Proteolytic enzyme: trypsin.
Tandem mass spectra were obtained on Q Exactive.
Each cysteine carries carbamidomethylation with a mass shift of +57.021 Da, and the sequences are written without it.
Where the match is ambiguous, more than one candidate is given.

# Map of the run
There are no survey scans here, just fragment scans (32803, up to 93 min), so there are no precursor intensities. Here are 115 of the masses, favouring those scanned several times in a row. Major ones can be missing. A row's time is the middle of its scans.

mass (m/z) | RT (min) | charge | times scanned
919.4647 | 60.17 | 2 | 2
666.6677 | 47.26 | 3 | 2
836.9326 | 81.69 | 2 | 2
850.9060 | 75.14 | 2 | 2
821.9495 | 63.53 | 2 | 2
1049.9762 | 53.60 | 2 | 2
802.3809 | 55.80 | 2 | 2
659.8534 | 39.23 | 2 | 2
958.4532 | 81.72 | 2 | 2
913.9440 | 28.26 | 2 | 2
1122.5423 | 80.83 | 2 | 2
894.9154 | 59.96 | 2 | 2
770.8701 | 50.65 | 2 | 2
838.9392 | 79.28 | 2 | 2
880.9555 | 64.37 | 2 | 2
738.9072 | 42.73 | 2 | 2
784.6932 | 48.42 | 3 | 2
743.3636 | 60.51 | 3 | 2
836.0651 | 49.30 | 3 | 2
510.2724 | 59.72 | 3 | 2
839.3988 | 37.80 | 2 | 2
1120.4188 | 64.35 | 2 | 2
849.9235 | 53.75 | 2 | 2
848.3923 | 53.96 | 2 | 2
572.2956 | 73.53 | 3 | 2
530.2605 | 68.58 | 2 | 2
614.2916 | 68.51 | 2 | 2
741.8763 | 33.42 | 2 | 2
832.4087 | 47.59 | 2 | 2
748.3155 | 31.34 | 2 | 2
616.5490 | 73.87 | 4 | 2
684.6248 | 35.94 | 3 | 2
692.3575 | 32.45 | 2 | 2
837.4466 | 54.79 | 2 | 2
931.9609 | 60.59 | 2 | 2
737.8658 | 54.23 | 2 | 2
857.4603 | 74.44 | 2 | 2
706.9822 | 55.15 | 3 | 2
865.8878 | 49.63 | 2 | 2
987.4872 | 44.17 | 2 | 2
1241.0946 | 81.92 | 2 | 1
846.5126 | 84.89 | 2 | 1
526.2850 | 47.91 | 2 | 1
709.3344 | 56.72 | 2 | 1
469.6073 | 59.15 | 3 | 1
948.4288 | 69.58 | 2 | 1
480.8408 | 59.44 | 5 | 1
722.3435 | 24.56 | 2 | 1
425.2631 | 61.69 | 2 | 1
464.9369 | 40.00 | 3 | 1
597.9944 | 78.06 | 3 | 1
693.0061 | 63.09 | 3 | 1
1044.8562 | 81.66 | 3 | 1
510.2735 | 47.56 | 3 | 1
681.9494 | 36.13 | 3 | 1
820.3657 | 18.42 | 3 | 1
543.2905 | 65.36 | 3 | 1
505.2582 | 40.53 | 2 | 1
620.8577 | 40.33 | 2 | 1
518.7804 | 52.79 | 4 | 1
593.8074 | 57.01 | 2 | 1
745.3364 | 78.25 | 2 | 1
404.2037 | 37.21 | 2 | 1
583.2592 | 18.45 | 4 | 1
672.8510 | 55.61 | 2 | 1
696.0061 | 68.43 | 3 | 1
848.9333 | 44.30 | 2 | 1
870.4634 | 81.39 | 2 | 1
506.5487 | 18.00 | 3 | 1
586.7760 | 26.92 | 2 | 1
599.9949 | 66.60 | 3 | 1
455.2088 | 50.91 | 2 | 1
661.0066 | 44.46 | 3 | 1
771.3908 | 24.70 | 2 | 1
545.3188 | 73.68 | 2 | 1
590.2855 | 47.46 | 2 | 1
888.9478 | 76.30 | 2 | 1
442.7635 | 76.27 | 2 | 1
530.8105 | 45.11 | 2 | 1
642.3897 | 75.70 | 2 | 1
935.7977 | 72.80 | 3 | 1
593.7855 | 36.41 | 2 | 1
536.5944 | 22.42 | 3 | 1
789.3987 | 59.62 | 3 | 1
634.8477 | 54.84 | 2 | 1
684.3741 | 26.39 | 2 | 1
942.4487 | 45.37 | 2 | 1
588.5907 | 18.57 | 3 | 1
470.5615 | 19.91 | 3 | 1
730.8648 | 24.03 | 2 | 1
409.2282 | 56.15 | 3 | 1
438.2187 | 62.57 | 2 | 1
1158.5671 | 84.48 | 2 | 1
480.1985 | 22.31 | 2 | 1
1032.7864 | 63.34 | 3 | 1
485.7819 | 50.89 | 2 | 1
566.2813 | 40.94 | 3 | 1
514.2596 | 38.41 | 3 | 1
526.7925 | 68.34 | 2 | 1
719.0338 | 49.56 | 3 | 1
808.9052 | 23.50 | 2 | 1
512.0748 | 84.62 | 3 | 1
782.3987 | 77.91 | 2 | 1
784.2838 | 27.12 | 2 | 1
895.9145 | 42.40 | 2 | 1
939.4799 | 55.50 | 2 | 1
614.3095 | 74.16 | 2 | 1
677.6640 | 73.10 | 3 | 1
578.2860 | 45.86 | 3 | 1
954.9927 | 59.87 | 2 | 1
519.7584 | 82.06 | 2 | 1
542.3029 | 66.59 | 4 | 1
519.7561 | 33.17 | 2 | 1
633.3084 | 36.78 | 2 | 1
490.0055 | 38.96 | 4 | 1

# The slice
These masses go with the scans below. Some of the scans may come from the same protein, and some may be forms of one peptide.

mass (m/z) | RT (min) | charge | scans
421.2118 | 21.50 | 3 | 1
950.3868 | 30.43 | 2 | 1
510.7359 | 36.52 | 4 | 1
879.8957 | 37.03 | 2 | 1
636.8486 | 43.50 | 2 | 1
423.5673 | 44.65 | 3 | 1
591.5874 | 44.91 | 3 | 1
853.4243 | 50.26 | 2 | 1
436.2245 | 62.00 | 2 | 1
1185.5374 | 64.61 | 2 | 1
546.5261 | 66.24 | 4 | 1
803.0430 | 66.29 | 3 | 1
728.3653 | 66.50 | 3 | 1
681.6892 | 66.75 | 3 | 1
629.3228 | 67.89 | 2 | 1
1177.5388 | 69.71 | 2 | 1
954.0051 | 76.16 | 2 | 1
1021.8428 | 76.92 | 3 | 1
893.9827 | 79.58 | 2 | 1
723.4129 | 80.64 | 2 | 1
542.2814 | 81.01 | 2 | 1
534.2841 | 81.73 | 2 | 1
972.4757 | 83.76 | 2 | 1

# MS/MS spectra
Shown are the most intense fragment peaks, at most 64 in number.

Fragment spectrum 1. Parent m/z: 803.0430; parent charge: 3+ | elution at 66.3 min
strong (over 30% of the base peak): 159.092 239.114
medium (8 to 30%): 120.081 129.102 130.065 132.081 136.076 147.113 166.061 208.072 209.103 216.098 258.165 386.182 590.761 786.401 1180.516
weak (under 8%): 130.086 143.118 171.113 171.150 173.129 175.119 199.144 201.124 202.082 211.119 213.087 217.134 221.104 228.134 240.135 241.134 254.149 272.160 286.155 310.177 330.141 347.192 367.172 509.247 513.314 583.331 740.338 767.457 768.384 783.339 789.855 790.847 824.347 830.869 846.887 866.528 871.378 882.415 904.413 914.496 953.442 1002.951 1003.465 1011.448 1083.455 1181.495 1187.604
Fragment ions: {"y1 +R": 175.119, "y5": 740.338, "y6 +M": 871.378, "y8 +PD": 1083.455, "y9 +P": 1180.516, "y9++": 590.761, "a2": 201.124, "immonium Y": 136.076}
Peptide: LDGNHLTQM(ox)SLPPDMYECLR as its M+1 isotope
Chance of being right: 45%

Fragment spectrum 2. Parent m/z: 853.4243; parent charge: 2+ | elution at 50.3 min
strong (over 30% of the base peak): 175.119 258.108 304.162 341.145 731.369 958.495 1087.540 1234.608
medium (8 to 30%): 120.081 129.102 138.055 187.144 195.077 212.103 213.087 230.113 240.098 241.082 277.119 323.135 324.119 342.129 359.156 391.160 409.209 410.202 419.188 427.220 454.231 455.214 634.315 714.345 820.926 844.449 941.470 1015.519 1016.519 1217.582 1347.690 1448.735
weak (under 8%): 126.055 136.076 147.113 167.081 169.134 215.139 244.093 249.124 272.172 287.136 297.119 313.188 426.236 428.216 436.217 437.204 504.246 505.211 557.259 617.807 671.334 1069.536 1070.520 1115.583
Fragment ions: {"y1 +R": 175.119, "y2 +E": 304.162, "y3 +D": 419.188, "y5 +SK": 634.315, "y6 +P": 731.369, "y7 +L": 844.449, "y8 +N": 958.495, "y9 +E": 1087.540, "y10 +F": 1234.608, "y10++": 617.807, "y11 +I": 1347.690, "y12 +T": 1448.735, "b2 +QE": 258.108, "b3 +T": 359.156, "y2-NH3": 287.136, "y6-NH3": 714.345, "y8-NH3": 941.470, "y9-H2O": 1069.536, "y9-NH3": 1070.520, "y10-NH3": 1217.582, "b2-H2O": 240.098, "b2-NH3": 241.082, "b3-H2O": 341.145, "b3-NH3": 342.129, "b4-H2O": 454.231, "b4-NH3": 455.214, "a2": 230.113, "int TI-CO": 187.144, "int TI": 215.139, "int EN": 244.093, "int FE-CO": 249.124, "int FE": 277.119, "int PSK": 313.188, "int FEN": 391.160, "int PSKD": 428.216, "int IFEN": 504.246, "int PSKDE": 557.259, "immonium F": 120.081}
Peptide: QETIFENLPSKDER
Chance of being right: 99%

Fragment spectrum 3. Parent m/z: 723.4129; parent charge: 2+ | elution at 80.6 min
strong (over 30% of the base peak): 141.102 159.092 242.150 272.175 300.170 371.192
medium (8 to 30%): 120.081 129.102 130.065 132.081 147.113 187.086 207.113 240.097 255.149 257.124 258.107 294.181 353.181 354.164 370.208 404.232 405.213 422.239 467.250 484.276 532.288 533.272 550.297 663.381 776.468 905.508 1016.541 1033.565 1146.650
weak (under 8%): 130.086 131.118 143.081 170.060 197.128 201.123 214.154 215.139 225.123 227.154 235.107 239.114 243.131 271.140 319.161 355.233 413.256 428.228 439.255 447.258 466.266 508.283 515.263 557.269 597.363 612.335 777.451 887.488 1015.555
Fragment ions: {"y1 +K": 147.113, "y2 +F": 294.181, "y3 +Q": 422.239, "y4 +Q": 550.297, "y5 +L": 663.381, "y6 +I": 776.468, "y7 +E": 905.508, "y8 +Q": 1033.565, "y9 +I": 1146.650, "b2 +IW": 300.170, "b3 +I": 413.256, "y1-H2O": 129.102, "y1-NH3": 130.086, "y3-H2O": 404.232, "y3-NH3": 405.213, "y4-H2O": 532.288, "y4-NH3": 533.272, "y8-H2O": 1015.555, "y8-NH3": 1016.541, "y8-H2O++": 508.283, "a2": 272.175, "int IQ-CO": 214.154, "int QE-H2O": 240.097, "int IQ": 242.150, "int QQ": 257.124, "int QE": 258.107, "int IQE-H2O": 353.181, "int ILQ": 355.233, "int LQQ": 370.208, "int IQE": 371.192, "int WIQ": 428.228, "int IQEI": 484.276, "int WIQE": 557.269, "immonium F": 120.081, "immonium W": 159.092}
Peptide: IWIQEILQQFK
Chance of being right: 99%

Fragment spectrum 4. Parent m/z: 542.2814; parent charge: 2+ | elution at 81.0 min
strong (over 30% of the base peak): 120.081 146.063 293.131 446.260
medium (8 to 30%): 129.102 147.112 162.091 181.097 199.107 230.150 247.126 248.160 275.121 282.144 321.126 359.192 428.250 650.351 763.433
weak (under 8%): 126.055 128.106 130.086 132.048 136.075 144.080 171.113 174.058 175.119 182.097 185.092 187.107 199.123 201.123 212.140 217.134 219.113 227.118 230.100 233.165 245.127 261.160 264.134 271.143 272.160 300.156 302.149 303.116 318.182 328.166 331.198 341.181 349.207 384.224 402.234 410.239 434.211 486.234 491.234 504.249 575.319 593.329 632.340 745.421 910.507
Fragment ions: {"y1 +K": 147.112, "y2 +T": 248.160, "y3 +T": 349.207, "y4 +P": 446.260, "y5 +F": 593.329, "y6 +G": 650.351, "y7 +L": 763.433, "y8 +F": 910.507, "b1 +(+26)-M(ox)": 174.058, "b2 +F": 321.126, "b3 +L": 434.211, "b4 +G": 491.234, "y1-H2O": 129.102, "y1-NH3": 130.086, "y2-H2O": 230.150, "y3-H2O": 331.198, "y4-H2O": 428.250, "y5-H2O": 575.319, "y6-H2O": 632.340, "y7-H2O": 745.421, "b2-H2O": 303.116, "a1": 146.063, "a2": 293.131, "int LG": 171.113, "int PT-H2O": 181.097, "int PT": 199.107, "int FP-CO": 217.134, "int FL-CO": 233.165, "int FP": 245.127, "int FL": 261.160, "int PTT-H2O": 282.144, "int PTT": 300.156, "int GFP": 302.149, "int FLG": 318.182, "immonium F": 120.081}
Peptide: (+26)-M(ox)FLGFPTTK
Chance of being right: 90%

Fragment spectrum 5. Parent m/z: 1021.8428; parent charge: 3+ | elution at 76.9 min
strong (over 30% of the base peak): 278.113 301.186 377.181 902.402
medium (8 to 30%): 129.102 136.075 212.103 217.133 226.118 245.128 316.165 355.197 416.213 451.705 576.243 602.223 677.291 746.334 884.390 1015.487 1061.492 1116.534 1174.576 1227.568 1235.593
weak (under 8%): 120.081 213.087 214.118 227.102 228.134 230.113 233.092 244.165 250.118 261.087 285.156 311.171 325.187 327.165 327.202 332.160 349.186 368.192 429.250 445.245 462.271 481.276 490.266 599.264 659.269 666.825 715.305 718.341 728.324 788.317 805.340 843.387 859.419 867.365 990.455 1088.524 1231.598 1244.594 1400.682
Fragment ions: {"y2 +PK": 244.165, "y3 +G": 301.186, "y4 +D": 416.213, "y5 +C": 576.243, "y6 +T": 677.291, "y8 +PQ": 902.402, "y8++": 451.705, "y9 +L": 1015.487, "y10 +T": 1116.534, "y11 +Q": 1244.594, "y13 +GV": 1400.682, "y21++": 1174.576, "b2 +YN": 278.113, "b3 +V": 377.181, "b4 +L": 490.266, "b9": 1088.524, "b10 +F": 1235.593, "b11++ +P": 666.825, "y1-H2O": 129.102, "y7-NH3": 788.317, "y8-H2O": 884.390, "y11-NH3": 1227.568, "b2-NH3": 261.087, "a2": 250.118, "a3": 349.186, "a4": 462.271, "int QT-H2O": 212.103, "int NV": 214.118, "int FP-CO": 217.133, "int PQ": 226.118, "int PE": 227.102, "int VQ": 228.134, "int QT": 230.113, "int FP": 245.128, "int GVQ": 285.156, "int PFA": 316.165, "int PQT": 327.165, "int NVL": 327.202, "int PEK": 355.197, "int PFAL": 429.250, "int PEKED": 599.264, "int PQTCD": 602.223, "int PEKEDF": 746.334, "immonium F": 120.081, "immonium Y": 136.075}
Peptide: YNVLPEKEDFPFALGVQTLPQTCDGPK
Chance of being right: 99%

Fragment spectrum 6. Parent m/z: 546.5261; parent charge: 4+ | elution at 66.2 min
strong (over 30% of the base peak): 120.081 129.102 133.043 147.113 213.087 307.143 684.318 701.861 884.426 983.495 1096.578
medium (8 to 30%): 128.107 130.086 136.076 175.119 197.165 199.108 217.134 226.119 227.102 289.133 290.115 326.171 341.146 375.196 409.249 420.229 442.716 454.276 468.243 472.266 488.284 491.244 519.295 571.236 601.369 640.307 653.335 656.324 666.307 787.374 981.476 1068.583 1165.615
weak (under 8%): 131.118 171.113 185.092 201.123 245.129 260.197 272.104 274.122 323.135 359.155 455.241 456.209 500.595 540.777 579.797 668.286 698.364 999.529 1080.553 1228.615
Fragment ions: {"y1 +K": 147.113, "y2 +C": 307.143, "y3 +L": 420.229, "y4 +V": 519.295, "y10++": 579.797, "y11++ +F": 653.335, "y12++ +P": 701.861, "y12+++": 468.243, "y13+++ +P": 500.595, "b3 +DDK": 359.155, "b4 +P": 456.209, "b5 +D": 571.236, "b6 +L": 684.318, "y1-H2O": 129.102, "y1-NH3": 130.086, "y2-H2O": 289.133, "y2-NH3": 290.115, "b3-H2O": 341.146, "b6-H2O": 666.307, "a6": 656.324, "int PDL": 326.171, "int PFAR": 472.266, "int PFARPE": 698.364, "immonium F": 120.081, "immonium C(cam)": 133.043}
Peptide: DDKPDLPPFARPEADVLCK
Chance of being right: 99%

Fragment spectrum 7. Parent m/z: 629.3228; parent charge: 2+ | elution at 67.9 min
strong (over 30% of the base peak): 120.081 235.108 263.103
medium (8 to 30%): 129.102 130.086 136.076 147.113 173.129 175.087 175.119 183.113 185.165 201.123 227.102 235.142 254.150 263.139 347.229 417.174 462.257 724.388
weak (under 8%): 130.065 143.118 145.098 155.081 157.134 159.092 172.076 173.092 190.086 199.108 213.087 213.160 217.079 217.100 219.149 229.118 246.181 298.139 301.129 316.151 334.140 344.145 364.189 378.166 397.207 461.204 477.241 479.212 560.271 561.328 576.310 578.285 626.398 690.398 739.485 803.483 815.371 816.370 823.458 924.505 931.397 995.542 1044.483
Fragment ions: {"y1 +K": 147.113, "y2 +V": 246.181, "y3 +T": 347.229, "y4 +D": 462.257, "y5 +V": 561.328, "y6 +Y": 724.388, "y7 +V": 823.458, "y8 +T": 924.505, "y9 +A": 995.542, "b2 +DF": 263.103, "b3 +A": 334.140, "y1-H2O": 129.102, "y1-NH3": 130.086, "b4-H2O": 417.174, "a2": 235.108, "int AT-CO": 145.098, "int AT-H2O": 155.081, "int AT": 173.092, "int TV-CO": 173.129, "int TV-H2O": 183.113, "int TV": 201.123, "int VY-CO": 235.142, "int VY": 263.139, "int VDT-H2O": 298.139, "int VDT": 316.151, "int TVY": 364.189, "int YVD": 378.166, "int YVDT": 479.212, "immonium F": 120.081, "immonium Y": 136.076}
Peptide: DFATVYVDTVK
Chance of being right: 99%

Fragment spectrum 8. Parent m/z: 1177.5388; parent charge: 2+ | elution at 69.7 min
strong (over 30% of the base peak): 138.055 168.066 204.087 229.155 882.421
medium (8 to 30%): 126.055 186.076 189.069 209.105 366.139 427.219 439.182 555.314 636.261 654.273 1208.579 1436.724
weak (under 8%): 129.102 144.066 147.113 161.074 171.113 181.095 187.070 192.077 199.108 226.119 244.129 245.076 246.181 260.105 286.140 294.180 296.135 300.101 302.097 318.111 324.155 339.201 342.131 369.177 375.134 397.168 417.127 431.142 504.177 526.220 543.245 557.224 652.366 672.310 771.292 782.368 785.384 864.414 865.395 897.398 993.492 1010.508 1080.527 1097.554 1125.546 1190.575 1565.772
Fragment ions: {"y2 +PL": 229.155, "y8": 882.421, "y9 +K": 1010.508, "y10 +D": 1125.546, "y13 +PTI": 1436.724, "y14 +E": 1565.772, "b2 +GM": 189.069, "b3 +A": 260.105, "b4 +D": 375.134, "b5 +E": 504.177, "y3-H2O": 339.201, "y4-NH3": 427.219, "y8-H2O": 864.414, "y8-NH3": 865.395, "y9-NH3": 993.492, "b8-H2O": 771.292, "a2": 161.074, "int DGL": 286.140, "int EDG": 302.097, "int MAD": 318.111, "int PPE": 324.155, "int PED": 342.131, "int DEDG": 417.127, "int ADED": 431.142, "int PPED": 439.182, "int PTIDK": 555.314, "int PEDSQ": 557.224, "int PTIDKP": 652.366, "int PPEDSQ": 654.273}
Peptide: GMADEDGLEPTIDKPPEDSQPL
Chance of being right: 90%

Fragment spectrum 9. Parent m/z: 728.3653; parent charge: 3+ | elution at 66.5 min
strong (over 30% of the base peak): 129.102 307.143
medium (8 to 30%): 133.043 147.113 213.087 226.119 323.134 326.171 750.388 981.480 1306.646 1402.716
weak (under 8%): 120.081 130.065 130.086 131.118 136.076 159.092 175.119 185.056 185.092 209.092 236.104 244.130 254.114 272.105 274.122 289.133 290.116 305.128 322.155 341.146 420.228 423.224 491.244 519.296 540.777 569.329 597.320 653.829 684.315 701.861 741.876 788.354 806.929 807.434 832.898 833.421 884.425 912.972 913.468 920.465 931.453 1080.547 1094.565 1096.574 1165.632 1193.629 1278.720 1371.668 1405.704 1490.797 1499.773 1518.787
The same neutral mass as scan 6, in a different charge state and at about the same time. Recurring here: scan 6's b6, y1, y2, y3, y4 and y12++.
Fragment ions: {"y1 +K": 147.113, "y2 +C": 307.143, "y3 +L": 420.228, "y4 +V": 519.296, "y8": 931.453, "y12": 1402.716, "y12++": 701.861, "y13 +P": 1499.773, "y13++": 750.388, "y14++ +L": 806.929, "y16++ +PD": 912.972, "b6": 684.315, "b15++": 832.898, "y1-H2O": 129.102, "y1-NH3": 130.086, "y2-H2O": 289.133, "y2-NH3": 290.116, "y13-NH3++": 741.876, "b3-H2O": 341.146, "int PDL": 326.171, "int PDLP": 423.224, "immonium F": 120.081, "immonium C(cam)": 133.043, "y14++ 13C": 807.434, "y16++ 13C": 913.468}
Peptide: DDKPDLPPFARPEADVLCK
Chance of being right: 98%

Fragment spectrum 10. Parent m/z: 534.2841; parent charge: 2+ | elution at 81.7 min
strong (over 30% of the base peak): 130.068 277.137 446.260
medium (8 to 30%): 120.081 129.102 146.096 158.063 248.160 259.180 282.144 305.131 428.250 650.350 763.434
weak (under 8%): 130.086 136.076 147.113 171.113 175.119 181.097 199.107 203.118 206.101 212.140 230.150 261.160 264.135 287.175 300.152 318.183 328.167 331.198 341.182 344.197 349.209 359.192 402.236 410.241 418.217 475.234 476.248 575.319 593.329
Against scan 4, this peptide measures about 15.99 Da lighter. Recurring here: scan 4's y1, y2, y3, y4, y5, y6 and y7. Moved by the same mass: that scan's b1 to 158.063, b2 to 305.131, b3 to 418.217, b4 to 475.234.
Fragment ions: {"y1 +K": 147.113, "y2 +T": 248.160, "y3 +T": 349.209, "y4 +P": 446.260, "y5 +F": 593.329, "y6 +G": 650.350, "y7 +L": 763.434, "b1 +(+26)-M": 158.063, "b2 +F": 305.131, "b3 +L": 418.217, "b4 +G": 475.234, "y1-H2O": 129.102, "y1-NH3": 130.086, "y2-H2O": 230.150, "y3-H2O": 331.198, "y4-H2O": 428.250, "y5-H2O": 575.319, "a1": 130.068, "a2": 277.137, "int LG": 171.113, "int PT-H2O": 181.097, "int PT": 199.107, "int FL": 261.160, "int FLG": 318.183, "immonium F": 120.081}
Peptide: (+26)-MFLGFPTTK
Chance of being right: 90%

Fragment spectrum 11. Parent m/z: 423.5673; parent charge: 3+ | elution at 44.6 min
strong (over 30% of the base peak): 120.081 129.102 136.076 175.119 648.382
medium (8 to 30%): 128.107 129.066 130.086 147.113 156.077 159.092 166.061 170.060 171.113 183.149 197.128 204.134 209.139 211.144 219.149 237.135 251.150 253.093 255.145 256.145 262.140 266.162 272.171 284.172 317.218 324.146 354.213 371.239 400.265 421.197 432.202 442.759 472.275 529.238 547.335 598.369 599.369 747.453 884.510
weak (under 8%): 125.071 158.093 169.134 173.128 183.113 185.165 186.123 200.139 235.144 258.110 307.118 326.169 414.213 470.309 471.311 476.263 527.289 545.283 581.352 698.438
Fragment ions: {"y1 +R": 175.119, "y2 +P": 272.171, "y3 +K": 400.265, "y4 +F": 547.335, "y5 +T": 648.382, "y6 +V": 747.453, "y7 +H": 884.510, "y7++": 442.759, "y1-NH3": 158.093, "y2-NH3": 255.145, "y8-NH3++": 527.289, "a2": 171.113, "int PWH": 421.197, "immonium F": 120.081, "immonium W": 159.092}
Peptide: TPWHVTFKPR
Chance of being right: 99%
Probably mixed in: YLHDPVLPCR (3+), giving b3 414.213, y3 432.202, b4 529.238, y4 545.283

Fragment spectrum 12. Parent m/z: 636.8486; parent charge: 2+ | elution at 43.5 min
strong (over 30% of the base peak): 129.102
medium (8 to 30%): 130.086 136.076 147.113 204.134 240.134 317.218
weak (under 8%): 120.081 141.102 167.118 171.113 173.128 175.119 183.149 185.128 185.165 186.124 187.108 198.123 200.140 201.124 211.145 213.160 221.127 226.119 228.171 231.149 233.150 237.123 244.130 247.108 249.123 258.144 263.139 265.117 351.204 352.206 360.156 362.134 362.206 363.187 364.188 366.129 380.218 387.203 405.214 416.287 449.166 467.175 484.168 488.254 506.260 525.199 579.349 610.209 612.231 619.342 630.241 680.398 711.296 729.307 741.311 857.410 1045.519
Fragment ions: {"y1 +K": 147.113, "y2 +G": 204.134, "y3 +L": 317.218, "y4 +V": 416.287, "y5 +Y": 579.349, "y6 +T": 680.398, "y9 +SDY": 1045.519, "b2 +VK": 228.171, "b7": 857.410, "y1-H2O": 129.102, "y1-NH3": 130.086, "y2-H2O": 186.124, "y2-NH3": 187.108, "b2-NH3": 211.145, "int TYV": 364.188, "int SDY": 366.129, "int SDYT": 467.175, "immonium Y": 136.076}
Peptide: VKSDYTYVLGK
Chance of being right: 99%

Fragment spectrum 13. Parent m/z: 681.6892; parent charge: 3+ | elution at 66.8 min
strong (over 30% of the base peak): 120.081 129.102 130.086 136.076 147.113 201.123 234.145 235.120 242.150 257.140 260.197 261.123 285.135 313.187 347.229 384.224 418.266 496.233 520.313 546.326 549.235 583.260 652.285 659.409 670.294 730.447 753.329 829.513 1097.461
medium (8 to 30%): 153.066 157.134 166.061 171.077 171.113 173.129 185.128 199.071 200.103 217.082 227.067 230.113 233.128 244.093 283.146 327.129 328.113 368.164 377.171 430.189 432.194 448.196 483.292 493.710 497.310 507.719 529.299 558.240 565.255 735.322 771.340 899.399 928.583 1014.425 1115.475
Fragment ions: {"y1 +K": 147.113, "y2 +S": 234.145, "y3 +L": 347.229, "y4 +A": 418.266, "y5 +Q": 546.326, "y6 +L": 659.409, "y7 +A": 730.447, "y8 +V": 829.513, "y9 +V": 928.583, "b2 +PH": 235.120, "b5 +GGF": 496.233, "b6 +S": 583.260, "b7 +S": 670.294, "b8 +T": 771.340, "b9 +Q": 899.399, "b10 +D": 1014.425, "b10++": 507.719, "b11 +T": 1115.475, "b11++": 558.240, "y1-H2O": 129.102, "y1-NH3": 130.086, "y4-NH3++": 201.123, "y5-NH3": 529.299, "b6-H2O": 565.255, "b7-H2O": 652.285, "b8-H2O": 753.329, "b8-H2O++": 377.171, "b11-H2O": 1097.461, "b11-H2O++": 549.235, "int AL-CO": 157.134, "int VA": 171.113, "int AL": 185.128, "int DT-H2O": 199.071, "int QA": 200.103, "int DT": 217.082, "int TQ": 230.113, "int LQ": 242.150, "int QD": 244.093, "int ALQ": 313.187, "int ALQA": 384.224, "immonium F": 120.081}
Peptide: PHGGFSSTQDTVVALQALSK
Chance of being right: 99%

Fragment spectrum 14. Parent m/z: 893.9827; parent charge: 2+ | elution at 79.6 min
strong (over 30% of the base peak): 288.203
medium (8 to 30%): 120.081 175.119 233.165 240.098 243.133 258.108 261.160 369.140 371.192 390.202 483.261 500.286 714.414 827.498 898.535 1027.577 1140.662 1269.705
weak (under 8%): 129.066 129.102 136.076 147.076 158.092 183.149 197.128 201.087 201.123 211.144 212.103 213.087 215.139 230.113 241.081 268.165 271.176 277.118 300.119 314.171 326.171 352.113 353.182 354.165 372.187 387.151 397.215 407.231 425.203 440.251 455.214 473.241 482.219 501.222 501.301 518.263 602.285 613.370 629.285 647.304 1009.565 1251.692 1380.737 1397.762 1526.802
Fragment ions: {"y1 +R": 175.119, "y2 +L": 288.203, "y4 +PD": 500.286, "y5 +I": 613.370, "y6 +T": 714.414, "y7 +I": 827.498, "y8 +A": 898.535, "y9 +E": 1027.577, "y10 +L": 1140.662, "y11 +E": 1269.705, "y12 +Q": 1397.762, "y13 +E": 1526.802, "b2 +FL": 261.160, "b3 +E": 390.202, "b4 +Q": 518.263, "b5 +E": 647.304, "y1-NH3": 158.092, "y2-NH3": 271.176, "y9-H2O": 1009.565, "y11-H2O": 1251.692, "y12-NH3": 1380.737, "b3-H2O": 372.187, "a2": 233.165, "int IP-CO": 183.149, "int IT-H2O": 197.128, "int EA": 201.087, "int IP": 211.144, "int PD": 213.087, "int IT": 215.139, "int EQ-CO": 230.113, "int EQ-H2O": 240.098, "int LE": 243.133, "int EQ": 258.108, "int LEA": 314.171, "int IPD": 326.171, "int LEQ-H2O": 353.182, "int EQE-H2O": 369.140, "int LEQ": 371.192, "int EQE": 387.151, "immonium F": 120.081}
Peptide: FLEQELEAITIPDLR
Chance of being right: 99%

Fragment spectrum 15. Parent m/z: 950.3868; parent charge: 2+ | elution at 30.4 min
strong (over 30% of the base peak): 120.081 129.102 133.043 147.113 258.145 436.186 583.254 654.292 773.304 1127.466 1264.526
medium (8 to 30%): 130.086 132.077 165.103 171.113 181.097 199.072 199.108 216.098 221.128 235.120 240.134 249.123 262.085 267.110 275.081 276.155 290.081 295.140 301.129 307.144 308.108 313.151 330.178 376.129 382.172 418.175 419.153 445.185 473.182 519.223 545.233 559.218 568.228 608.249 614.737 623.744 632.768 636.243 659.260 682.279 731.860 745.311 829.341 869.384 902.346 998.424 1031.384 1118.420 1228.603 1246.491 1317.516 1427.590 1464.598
Fragment ions: {"y1 +K": 147.113, "y2 +E": 276.155, "y3 +C": 436.186, "y4 +F": 583.254, "y5 +A": 654.292, "y7 +SQ": 869.384, "y8 +E": 998.424, "y9 +E": 1127.466, "y10 +H": 1264.526, "y10++": 632.768, "y11 +Y": 1427.590, "b2 +PT": 199.108, "b3 +N": 313.151, "b4 +C": 473.182, "b5 +Y": 636.243, "b6 +H": 773.304, "b7 +E": 902.346, "b8 +E": 1031.384, "b9 +S": 1118.420, "b10++ +Q": 623.744, "b11 +A": 1317.516, "b11++": 659.260, "y1-H2O": 129.102, "y1-NH3": 130.086, "y2-H2O": 258.145, "y3-H2O": 418.175, "b2-H2O": 181.097, "b3-H2O": 295.140, "b10-H2O++": 614.737, "a2": 171.113, "a4": 445.185, "a5": 608.249, "a6": 745.311, "int TN": 216.098, "int CE-CO": 262.085, "int HE": 267.110, "int NC": 275.081, "int CE": 290.081, "int YH": 301.129, "int FC": 308.108, "int TNC": 376.129, "int YHEE": 559.218, "immonium F": 120.081, "immonium C(cam)": 133.043}
Peptide: PTNCYHEESQAFCEK
Chance of being right: 99%

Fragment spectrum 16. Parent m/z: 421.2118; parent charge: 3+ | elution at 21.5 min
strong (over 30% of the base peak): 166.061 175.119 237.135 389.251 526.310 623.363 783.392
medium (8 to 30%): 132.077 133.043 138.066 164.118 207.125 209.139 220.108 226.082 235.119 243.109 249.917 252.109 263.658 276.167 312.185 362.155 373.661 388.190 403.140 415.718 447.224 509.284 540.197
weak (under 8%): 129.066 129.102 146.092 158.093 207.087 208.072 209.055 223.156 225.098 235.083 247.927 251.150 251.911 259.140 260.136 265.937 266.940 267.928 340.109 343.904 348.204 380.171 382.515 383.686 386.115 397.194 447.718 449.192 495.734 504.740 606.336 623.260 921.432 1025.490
Fragment ions: {"y1 +R": 175.119, "y2 +T": 276.167, "y3 +I": 389.251, "y4 +H": 526.310, "y4++": 263.658, "y5 +P": 623.363, "y5++": 312.185, "y6 +C": 783.392, "y8 +NQ": 1025.490, "y9+++ +H": 388.190, "b2 +VH": 237.135, "y1-NH3": 158.093, "y2-NH3": 259.140, "y4-NH3": 509.284, "y5-NH3": 606.336, "y6-NH3++": 383.686, "y7-H2O++": 447.224, "y7-NH3++": 447.718, "y8-NH3++": 504.740, "a2": 209.139, "int PH-CO": 207.125, "int HI-CO": 223.156, "int PH": 235.119, "int NQ": 243.109, "int HI": 251.150, "int HN": 252.109, "int PHI": 348.204, "int HNQ": 380.171, "int NQC": 403.140, "int HNQC": 540.197, "immonium C(cam)": 133.043}
Peptide: VHNQCPHITR
Chance of being right: 99%

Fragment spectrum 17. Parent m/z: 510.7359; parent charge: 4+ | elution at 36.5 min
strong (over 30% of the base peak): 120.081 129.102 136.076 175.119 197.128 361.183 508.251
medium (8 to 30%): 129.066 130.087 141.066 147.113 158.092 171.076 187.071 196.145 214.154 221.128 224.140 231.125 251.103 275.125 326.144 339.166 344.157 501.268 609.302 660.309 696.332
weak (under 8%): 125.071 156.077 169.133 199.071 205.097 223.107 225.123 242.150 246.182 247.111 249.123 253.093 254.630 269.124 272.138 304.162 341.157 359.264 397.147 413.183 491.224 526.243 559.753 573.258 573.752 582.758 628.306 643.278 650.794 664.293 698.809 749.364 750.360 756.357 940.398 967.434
Fragment ions: {"y1 +R": 175.119, "y2 +E": 304.162, "y3 +G": 361.183, "y4 +F": 508.251, "y4++": 254.630, "y5 +T": 609.302, "y6 +S": 696.332, "b2 +QL": 242.150, "y1-NH3": 158.092, "y3-NH3": 344.157, "y4-NH3": 491.224, "b2-H2O": 224.140, "b2-NH3": 225.123, "b3-H2O": 339.166, "b10-NH3++": 582.758, "b11-NH3++": 664.293, "a2": 214.154, "int GE": 187.071, "int FG": 205.097, "int TF-CO": 221.128, "int SY-CO": 223.107, "int TF": 249.123, "int SY": 251.103, "int HD": 253.093, "int HH": 275.125, "int HDGS": 397.147, "immonium F": 120.081, "immonium Y": 136.076}
Peptide: QLN(deam)YKHHDGSYSTFGER
Chance of being right: 85%

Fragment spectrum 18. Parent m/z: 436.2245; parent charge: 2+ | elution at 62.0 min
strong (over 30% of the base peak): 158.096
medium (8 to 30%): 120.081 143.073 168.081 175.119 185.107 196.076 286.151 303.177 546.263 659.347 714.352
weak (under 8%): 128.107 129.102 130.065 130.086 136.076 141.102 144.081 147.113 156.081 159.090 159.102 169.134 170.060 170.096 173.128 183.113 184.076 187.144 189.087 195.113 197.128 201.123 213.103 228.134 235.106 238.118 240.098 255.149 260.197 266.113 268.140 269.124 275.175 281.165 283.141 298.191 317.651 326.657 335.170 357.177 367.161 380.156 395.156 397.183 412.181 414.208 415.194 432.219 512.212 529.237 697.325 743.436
Fragment ions: {"y1 +R": 175.119, "y2 +Q": 303.177, "b2 +RE": 286.151, "b3 +E": 415.194, "b6 +PGQ": 697.325, "b2-H2O": 268.140, "b2-NH3": 269.124, "b3-H2O": 397.183}
Peptide: REEPGQR
Chance of being right: 40%

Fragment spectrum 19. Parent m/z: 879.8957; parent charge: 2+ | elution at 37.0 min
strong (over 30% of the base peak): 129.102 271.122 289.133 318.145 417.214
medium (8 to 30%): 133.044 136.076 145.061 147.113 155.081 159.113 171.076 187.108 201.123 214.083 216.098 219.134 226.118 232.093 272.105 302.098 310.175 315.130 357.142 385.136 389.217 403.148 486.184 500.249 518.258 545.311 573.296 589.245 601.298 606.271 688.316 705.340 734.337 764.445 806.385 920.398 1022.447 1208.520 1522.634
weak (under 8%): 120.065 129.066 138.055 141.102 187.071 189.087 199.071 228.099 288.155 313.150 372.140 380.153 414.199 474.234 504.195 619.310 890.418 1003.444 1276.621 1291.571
Fragment ions: {"y1 +T": 120.065, "y2 +V": 219.134, "b2 +CK": 289.133, "b5 +PGY": 606.271, "b6 +V": 705.340, "b7 +T": 806.385, "b11": 1208.520, "y2-H2O": 201.123, "y3-H2O": 288.155, "b2-H2O": 271.122, "b2-NH3": 272.105, "b5-NH3": 589.245, "b6-NH3": 688.316, "b12-H2O": 1291.571, "b15-H2O": 1522.634, "a1": 133.044, "int SGS-H2O": 214.083, "int SGS": 232.093, "int DGE": 302.098, "int PGY": 318.145, "int TDGE": 403.148, "int PGYV": 417.214, "int PGYVT": 518.258, "int PGYVTT": 619.310, "immonium Y": 136.076}
Peptide: CKPGYVTTDGETSGSVT
Chance of being right: 99%

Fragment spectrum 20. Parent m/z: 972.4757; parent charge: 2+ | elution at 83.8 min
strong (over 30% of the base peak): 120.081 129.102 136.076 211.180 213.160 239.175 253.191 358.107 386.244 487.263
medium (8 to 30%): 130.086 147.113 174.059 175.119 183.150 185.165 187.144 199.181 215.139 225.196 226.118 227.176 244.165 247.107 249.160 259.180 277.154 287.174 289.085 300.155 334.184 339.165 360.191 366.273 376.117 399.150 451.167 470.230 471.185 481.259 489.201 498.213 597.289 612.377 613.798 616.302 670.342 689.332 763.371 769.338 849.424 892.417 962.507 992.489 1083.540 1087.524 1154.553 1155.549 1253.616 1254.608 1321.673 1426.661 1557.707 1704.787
Fragment ions: {"y1 +K": 147.113, "y9": 1083.540, "b1 +(ac)-M": 174.059, "b2 +D": 289.085, "b3 +S": 376.117, "b4 +L": 489.201, "y1-H2O": 129.102, "y1-NH3": 130.086, "b3-H2O": 358.107, "b4-H2O": 471.185, "immonium F": 120.081}
Peptide: (ac)-MDSLATSINQFALEFSK
Chance of being right: 90%

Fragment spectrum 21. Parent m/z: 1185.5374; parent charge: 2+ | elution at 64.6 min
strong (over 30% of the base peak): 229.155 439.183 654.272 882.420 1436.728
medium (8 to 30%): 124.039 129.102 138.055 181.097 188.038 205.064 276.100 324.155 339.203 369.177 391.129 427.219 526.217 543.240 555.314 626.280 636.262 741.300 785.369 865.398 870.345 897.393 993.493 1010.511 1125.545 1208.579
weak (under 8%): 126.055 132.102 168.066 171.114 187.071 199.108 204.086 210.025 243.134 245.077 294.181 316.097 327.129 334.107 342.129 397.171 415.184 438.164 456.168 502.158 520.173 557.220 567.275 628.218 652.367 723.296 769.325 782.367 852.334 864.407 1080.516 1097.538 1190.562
Relative to scan 8, the neutral mass is about 16.00 Da heavier. Shared peaks include scan 8's y2, y8, y9, y10 and y13. Shifted by that mass: scan 8's b2 to 205.064, b3 to 276.100, b4 to 391.129, b5 to 520.173.
Fragment ions: {"y1 +L": 132.102, "y2 +P": 229.155, "y7": 785.369, "y8 +P": 882.420, "y9 +K": 1010.511, "y10 +D": 1125.545, "y13 +PTI": 1436.728, "b2 +GM(ox)": 205.064, "b3 +A": 276.100, "b4 +D": 391.129, "b5 +E": 520.173, "y3-H2O": 339.203, "y4-NH3": 427.219, "y8-H2O": 864.407, "y8-NH3": 865.398, "y9-NH3": 993.493, "b4-CH4SO": 327.129, "b5-H2O": 502.158, "b7-CH4SO": 628.218, "b9-CH4SO": 870.345, "b17-H2O++": 897.393, "int GL": 171.114, "int PT-H2O": 181.097, "int AD": 187.071, "int PT": 199.108, "int LE": 243.134, "int DE": 245.077, "int PPE": 324.155, "int M(ox)AD": 334.107, "int PED": 342.129, "int EDGL": 415.184, "int PPED": 439.183, "int PPEDS": 526.217, "int PTIDK": 555.314, "int PEDSQ": 557.220, "int PTIDKP": 652.367, "int PPEDSQ": 654.272}
Peptide: GM(ox)ADEDGLEPTIDKPPEDSQPL
Chance of being right: 99%

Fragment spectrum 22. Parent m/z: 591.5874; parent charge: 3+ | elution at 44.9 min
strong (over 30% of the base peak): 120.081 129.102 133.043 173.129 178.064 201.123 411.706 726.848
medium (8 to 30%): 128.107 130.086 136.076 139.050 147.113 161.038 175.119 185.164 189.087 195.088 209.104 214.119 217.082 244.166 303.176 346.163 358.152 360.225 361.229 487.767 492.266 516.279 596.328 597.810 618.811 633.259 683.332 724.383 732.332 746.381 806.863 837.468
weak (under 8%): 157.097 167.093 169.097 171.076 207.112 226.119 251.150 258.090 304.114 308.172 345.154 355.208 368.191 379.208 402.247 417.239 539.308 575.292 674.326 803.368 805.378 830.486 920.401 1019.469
Fragment ions: {"y6++": 411.706, "y9++ +LVD": 575.292, "y10++ +S": 618.811, "y11++ +E": 683.332, "y12++ +S": 726.848, "y13++ +C": 806.863, "y6-NH3": 805.378, "y7-NH3": 920.401, "y8-NH3": 1019.469, "y11-H2O++": 674.326, "a1": 133.043, "int SES": 304.114, "immonium F": 120.081}
Peptide: CCSESLVDRRPCFS
Chance of being right: 90%

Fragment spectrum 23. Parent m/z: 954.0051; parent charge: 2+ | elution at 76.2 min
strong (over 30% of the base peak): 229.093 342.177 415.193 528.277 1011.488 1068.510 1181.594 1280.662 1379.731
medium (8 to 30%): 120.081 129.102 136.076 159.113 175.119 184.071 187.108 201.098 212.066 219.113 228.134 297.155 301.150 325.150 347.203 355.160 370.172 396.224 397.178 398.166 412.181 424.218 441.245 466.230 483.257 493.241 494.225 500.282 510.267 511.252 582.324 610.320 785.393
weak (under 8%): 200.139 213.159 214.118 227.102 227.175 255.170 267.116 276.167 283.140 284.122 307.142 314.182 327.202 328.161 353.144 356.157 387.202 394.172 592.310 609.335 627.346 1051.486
Fragment ions: {"y1 +R": 175.119, "y2 +T": 276.167, "y3 +A": 347.203, "y4 +Y": 510.267, "y6 +QF": 785.393, "y8 +PE": 1011.488, "y9 +G": 1068.510, "y10 +L": 1181.594, "y11 +V": 1280.662, "y12 +V": 1379.731, "b2 +SV": 187.108, "b3 +N": 301.150, "b4 +N": 415.193, "b5 +I": 528.277, "b6 +V": 627.346, "y4-NH3": 493.241, "y9-NH3": 1051.486, "b3-H2O": 283.140, "b3-NH3": 284.122, "b4-NH3": 398.166, "b5-NH3": 511.252, "b6-H2O": 609.335, "b6-NH3": 610.320, "a2": 159.113, "a4": 387.202, "a5": 500.282, "int NI-CO": 200.139, "int NN-CO": 201.098, "int IV": 213.159, "int VN": 214.118, "int PE": 227.102, "int NI": 228.134, "int NN": 229.093, "int NIV": 327.202, "int VNN": 328.161, "int NNI": 342.177, "int PEQ": 355.160, "int GPEQ": 412.181, "int VNNI": 441.245, "immonium F": 120.081, "immonium Y": 136.076}
Peptide: SVNNIVVLGPEQFYATR
Chance of being right: 99%

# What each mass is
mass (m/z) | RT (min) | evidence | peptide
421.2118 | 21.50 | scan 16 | VHNQCPHITR
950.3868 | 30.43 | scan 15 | PTNCYHEESQAFCEK
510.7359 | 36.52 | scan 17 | QLN(deam)YKHHDGSYSTFGER
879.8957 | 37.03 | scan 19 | CKPGYVTTDGETSGSVT
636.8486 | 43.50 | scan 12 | VKSDYTYVLGK
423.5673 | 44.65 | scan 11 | TPWHVTFKPR
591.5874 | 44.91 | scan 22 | CCSESLVDRRPCFS
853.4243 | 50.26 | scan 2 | QETIFENLPSKDER
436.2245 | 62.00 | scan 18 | REEPGQR (only a guess)
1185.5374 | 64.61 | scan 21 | GM(ox)ADEDGLEPTIDKPPEDSQPL
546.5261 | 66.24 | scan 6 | DDKPDLPPFARPEADVLCK
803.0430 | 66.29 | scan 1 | LDGNHLTQM(ox)SLPPDMYECLR as its M+1 isotope (only a guess)
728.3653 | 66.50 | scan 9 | DDKPDLPPFARPEADVLCK
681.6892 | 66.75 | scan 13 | PHGGFSSTQDTVVALQALSK
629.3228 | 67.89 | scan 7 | DFATVYVDTVK
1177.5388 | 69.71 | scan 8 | GMADEDGLEPTIDKPPEDSQPL
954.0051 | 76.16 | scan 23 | SVNNIVVLGPEQFYATR
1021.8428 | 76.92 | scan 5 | YNVLPEKEDFPFALGVQTLPQTCDGPK
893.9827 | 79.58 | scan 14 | FLEQELEAITIPDLR
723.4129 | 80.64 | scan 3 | IWIQEILQQFK
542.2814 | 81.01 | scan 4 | (+26)-M(ox)FLGFPTTK
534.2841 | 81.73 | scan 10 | (+26)-MFLGFPTTK
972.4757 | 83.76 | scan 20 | (ac)-MDSLATSINQFALEFSK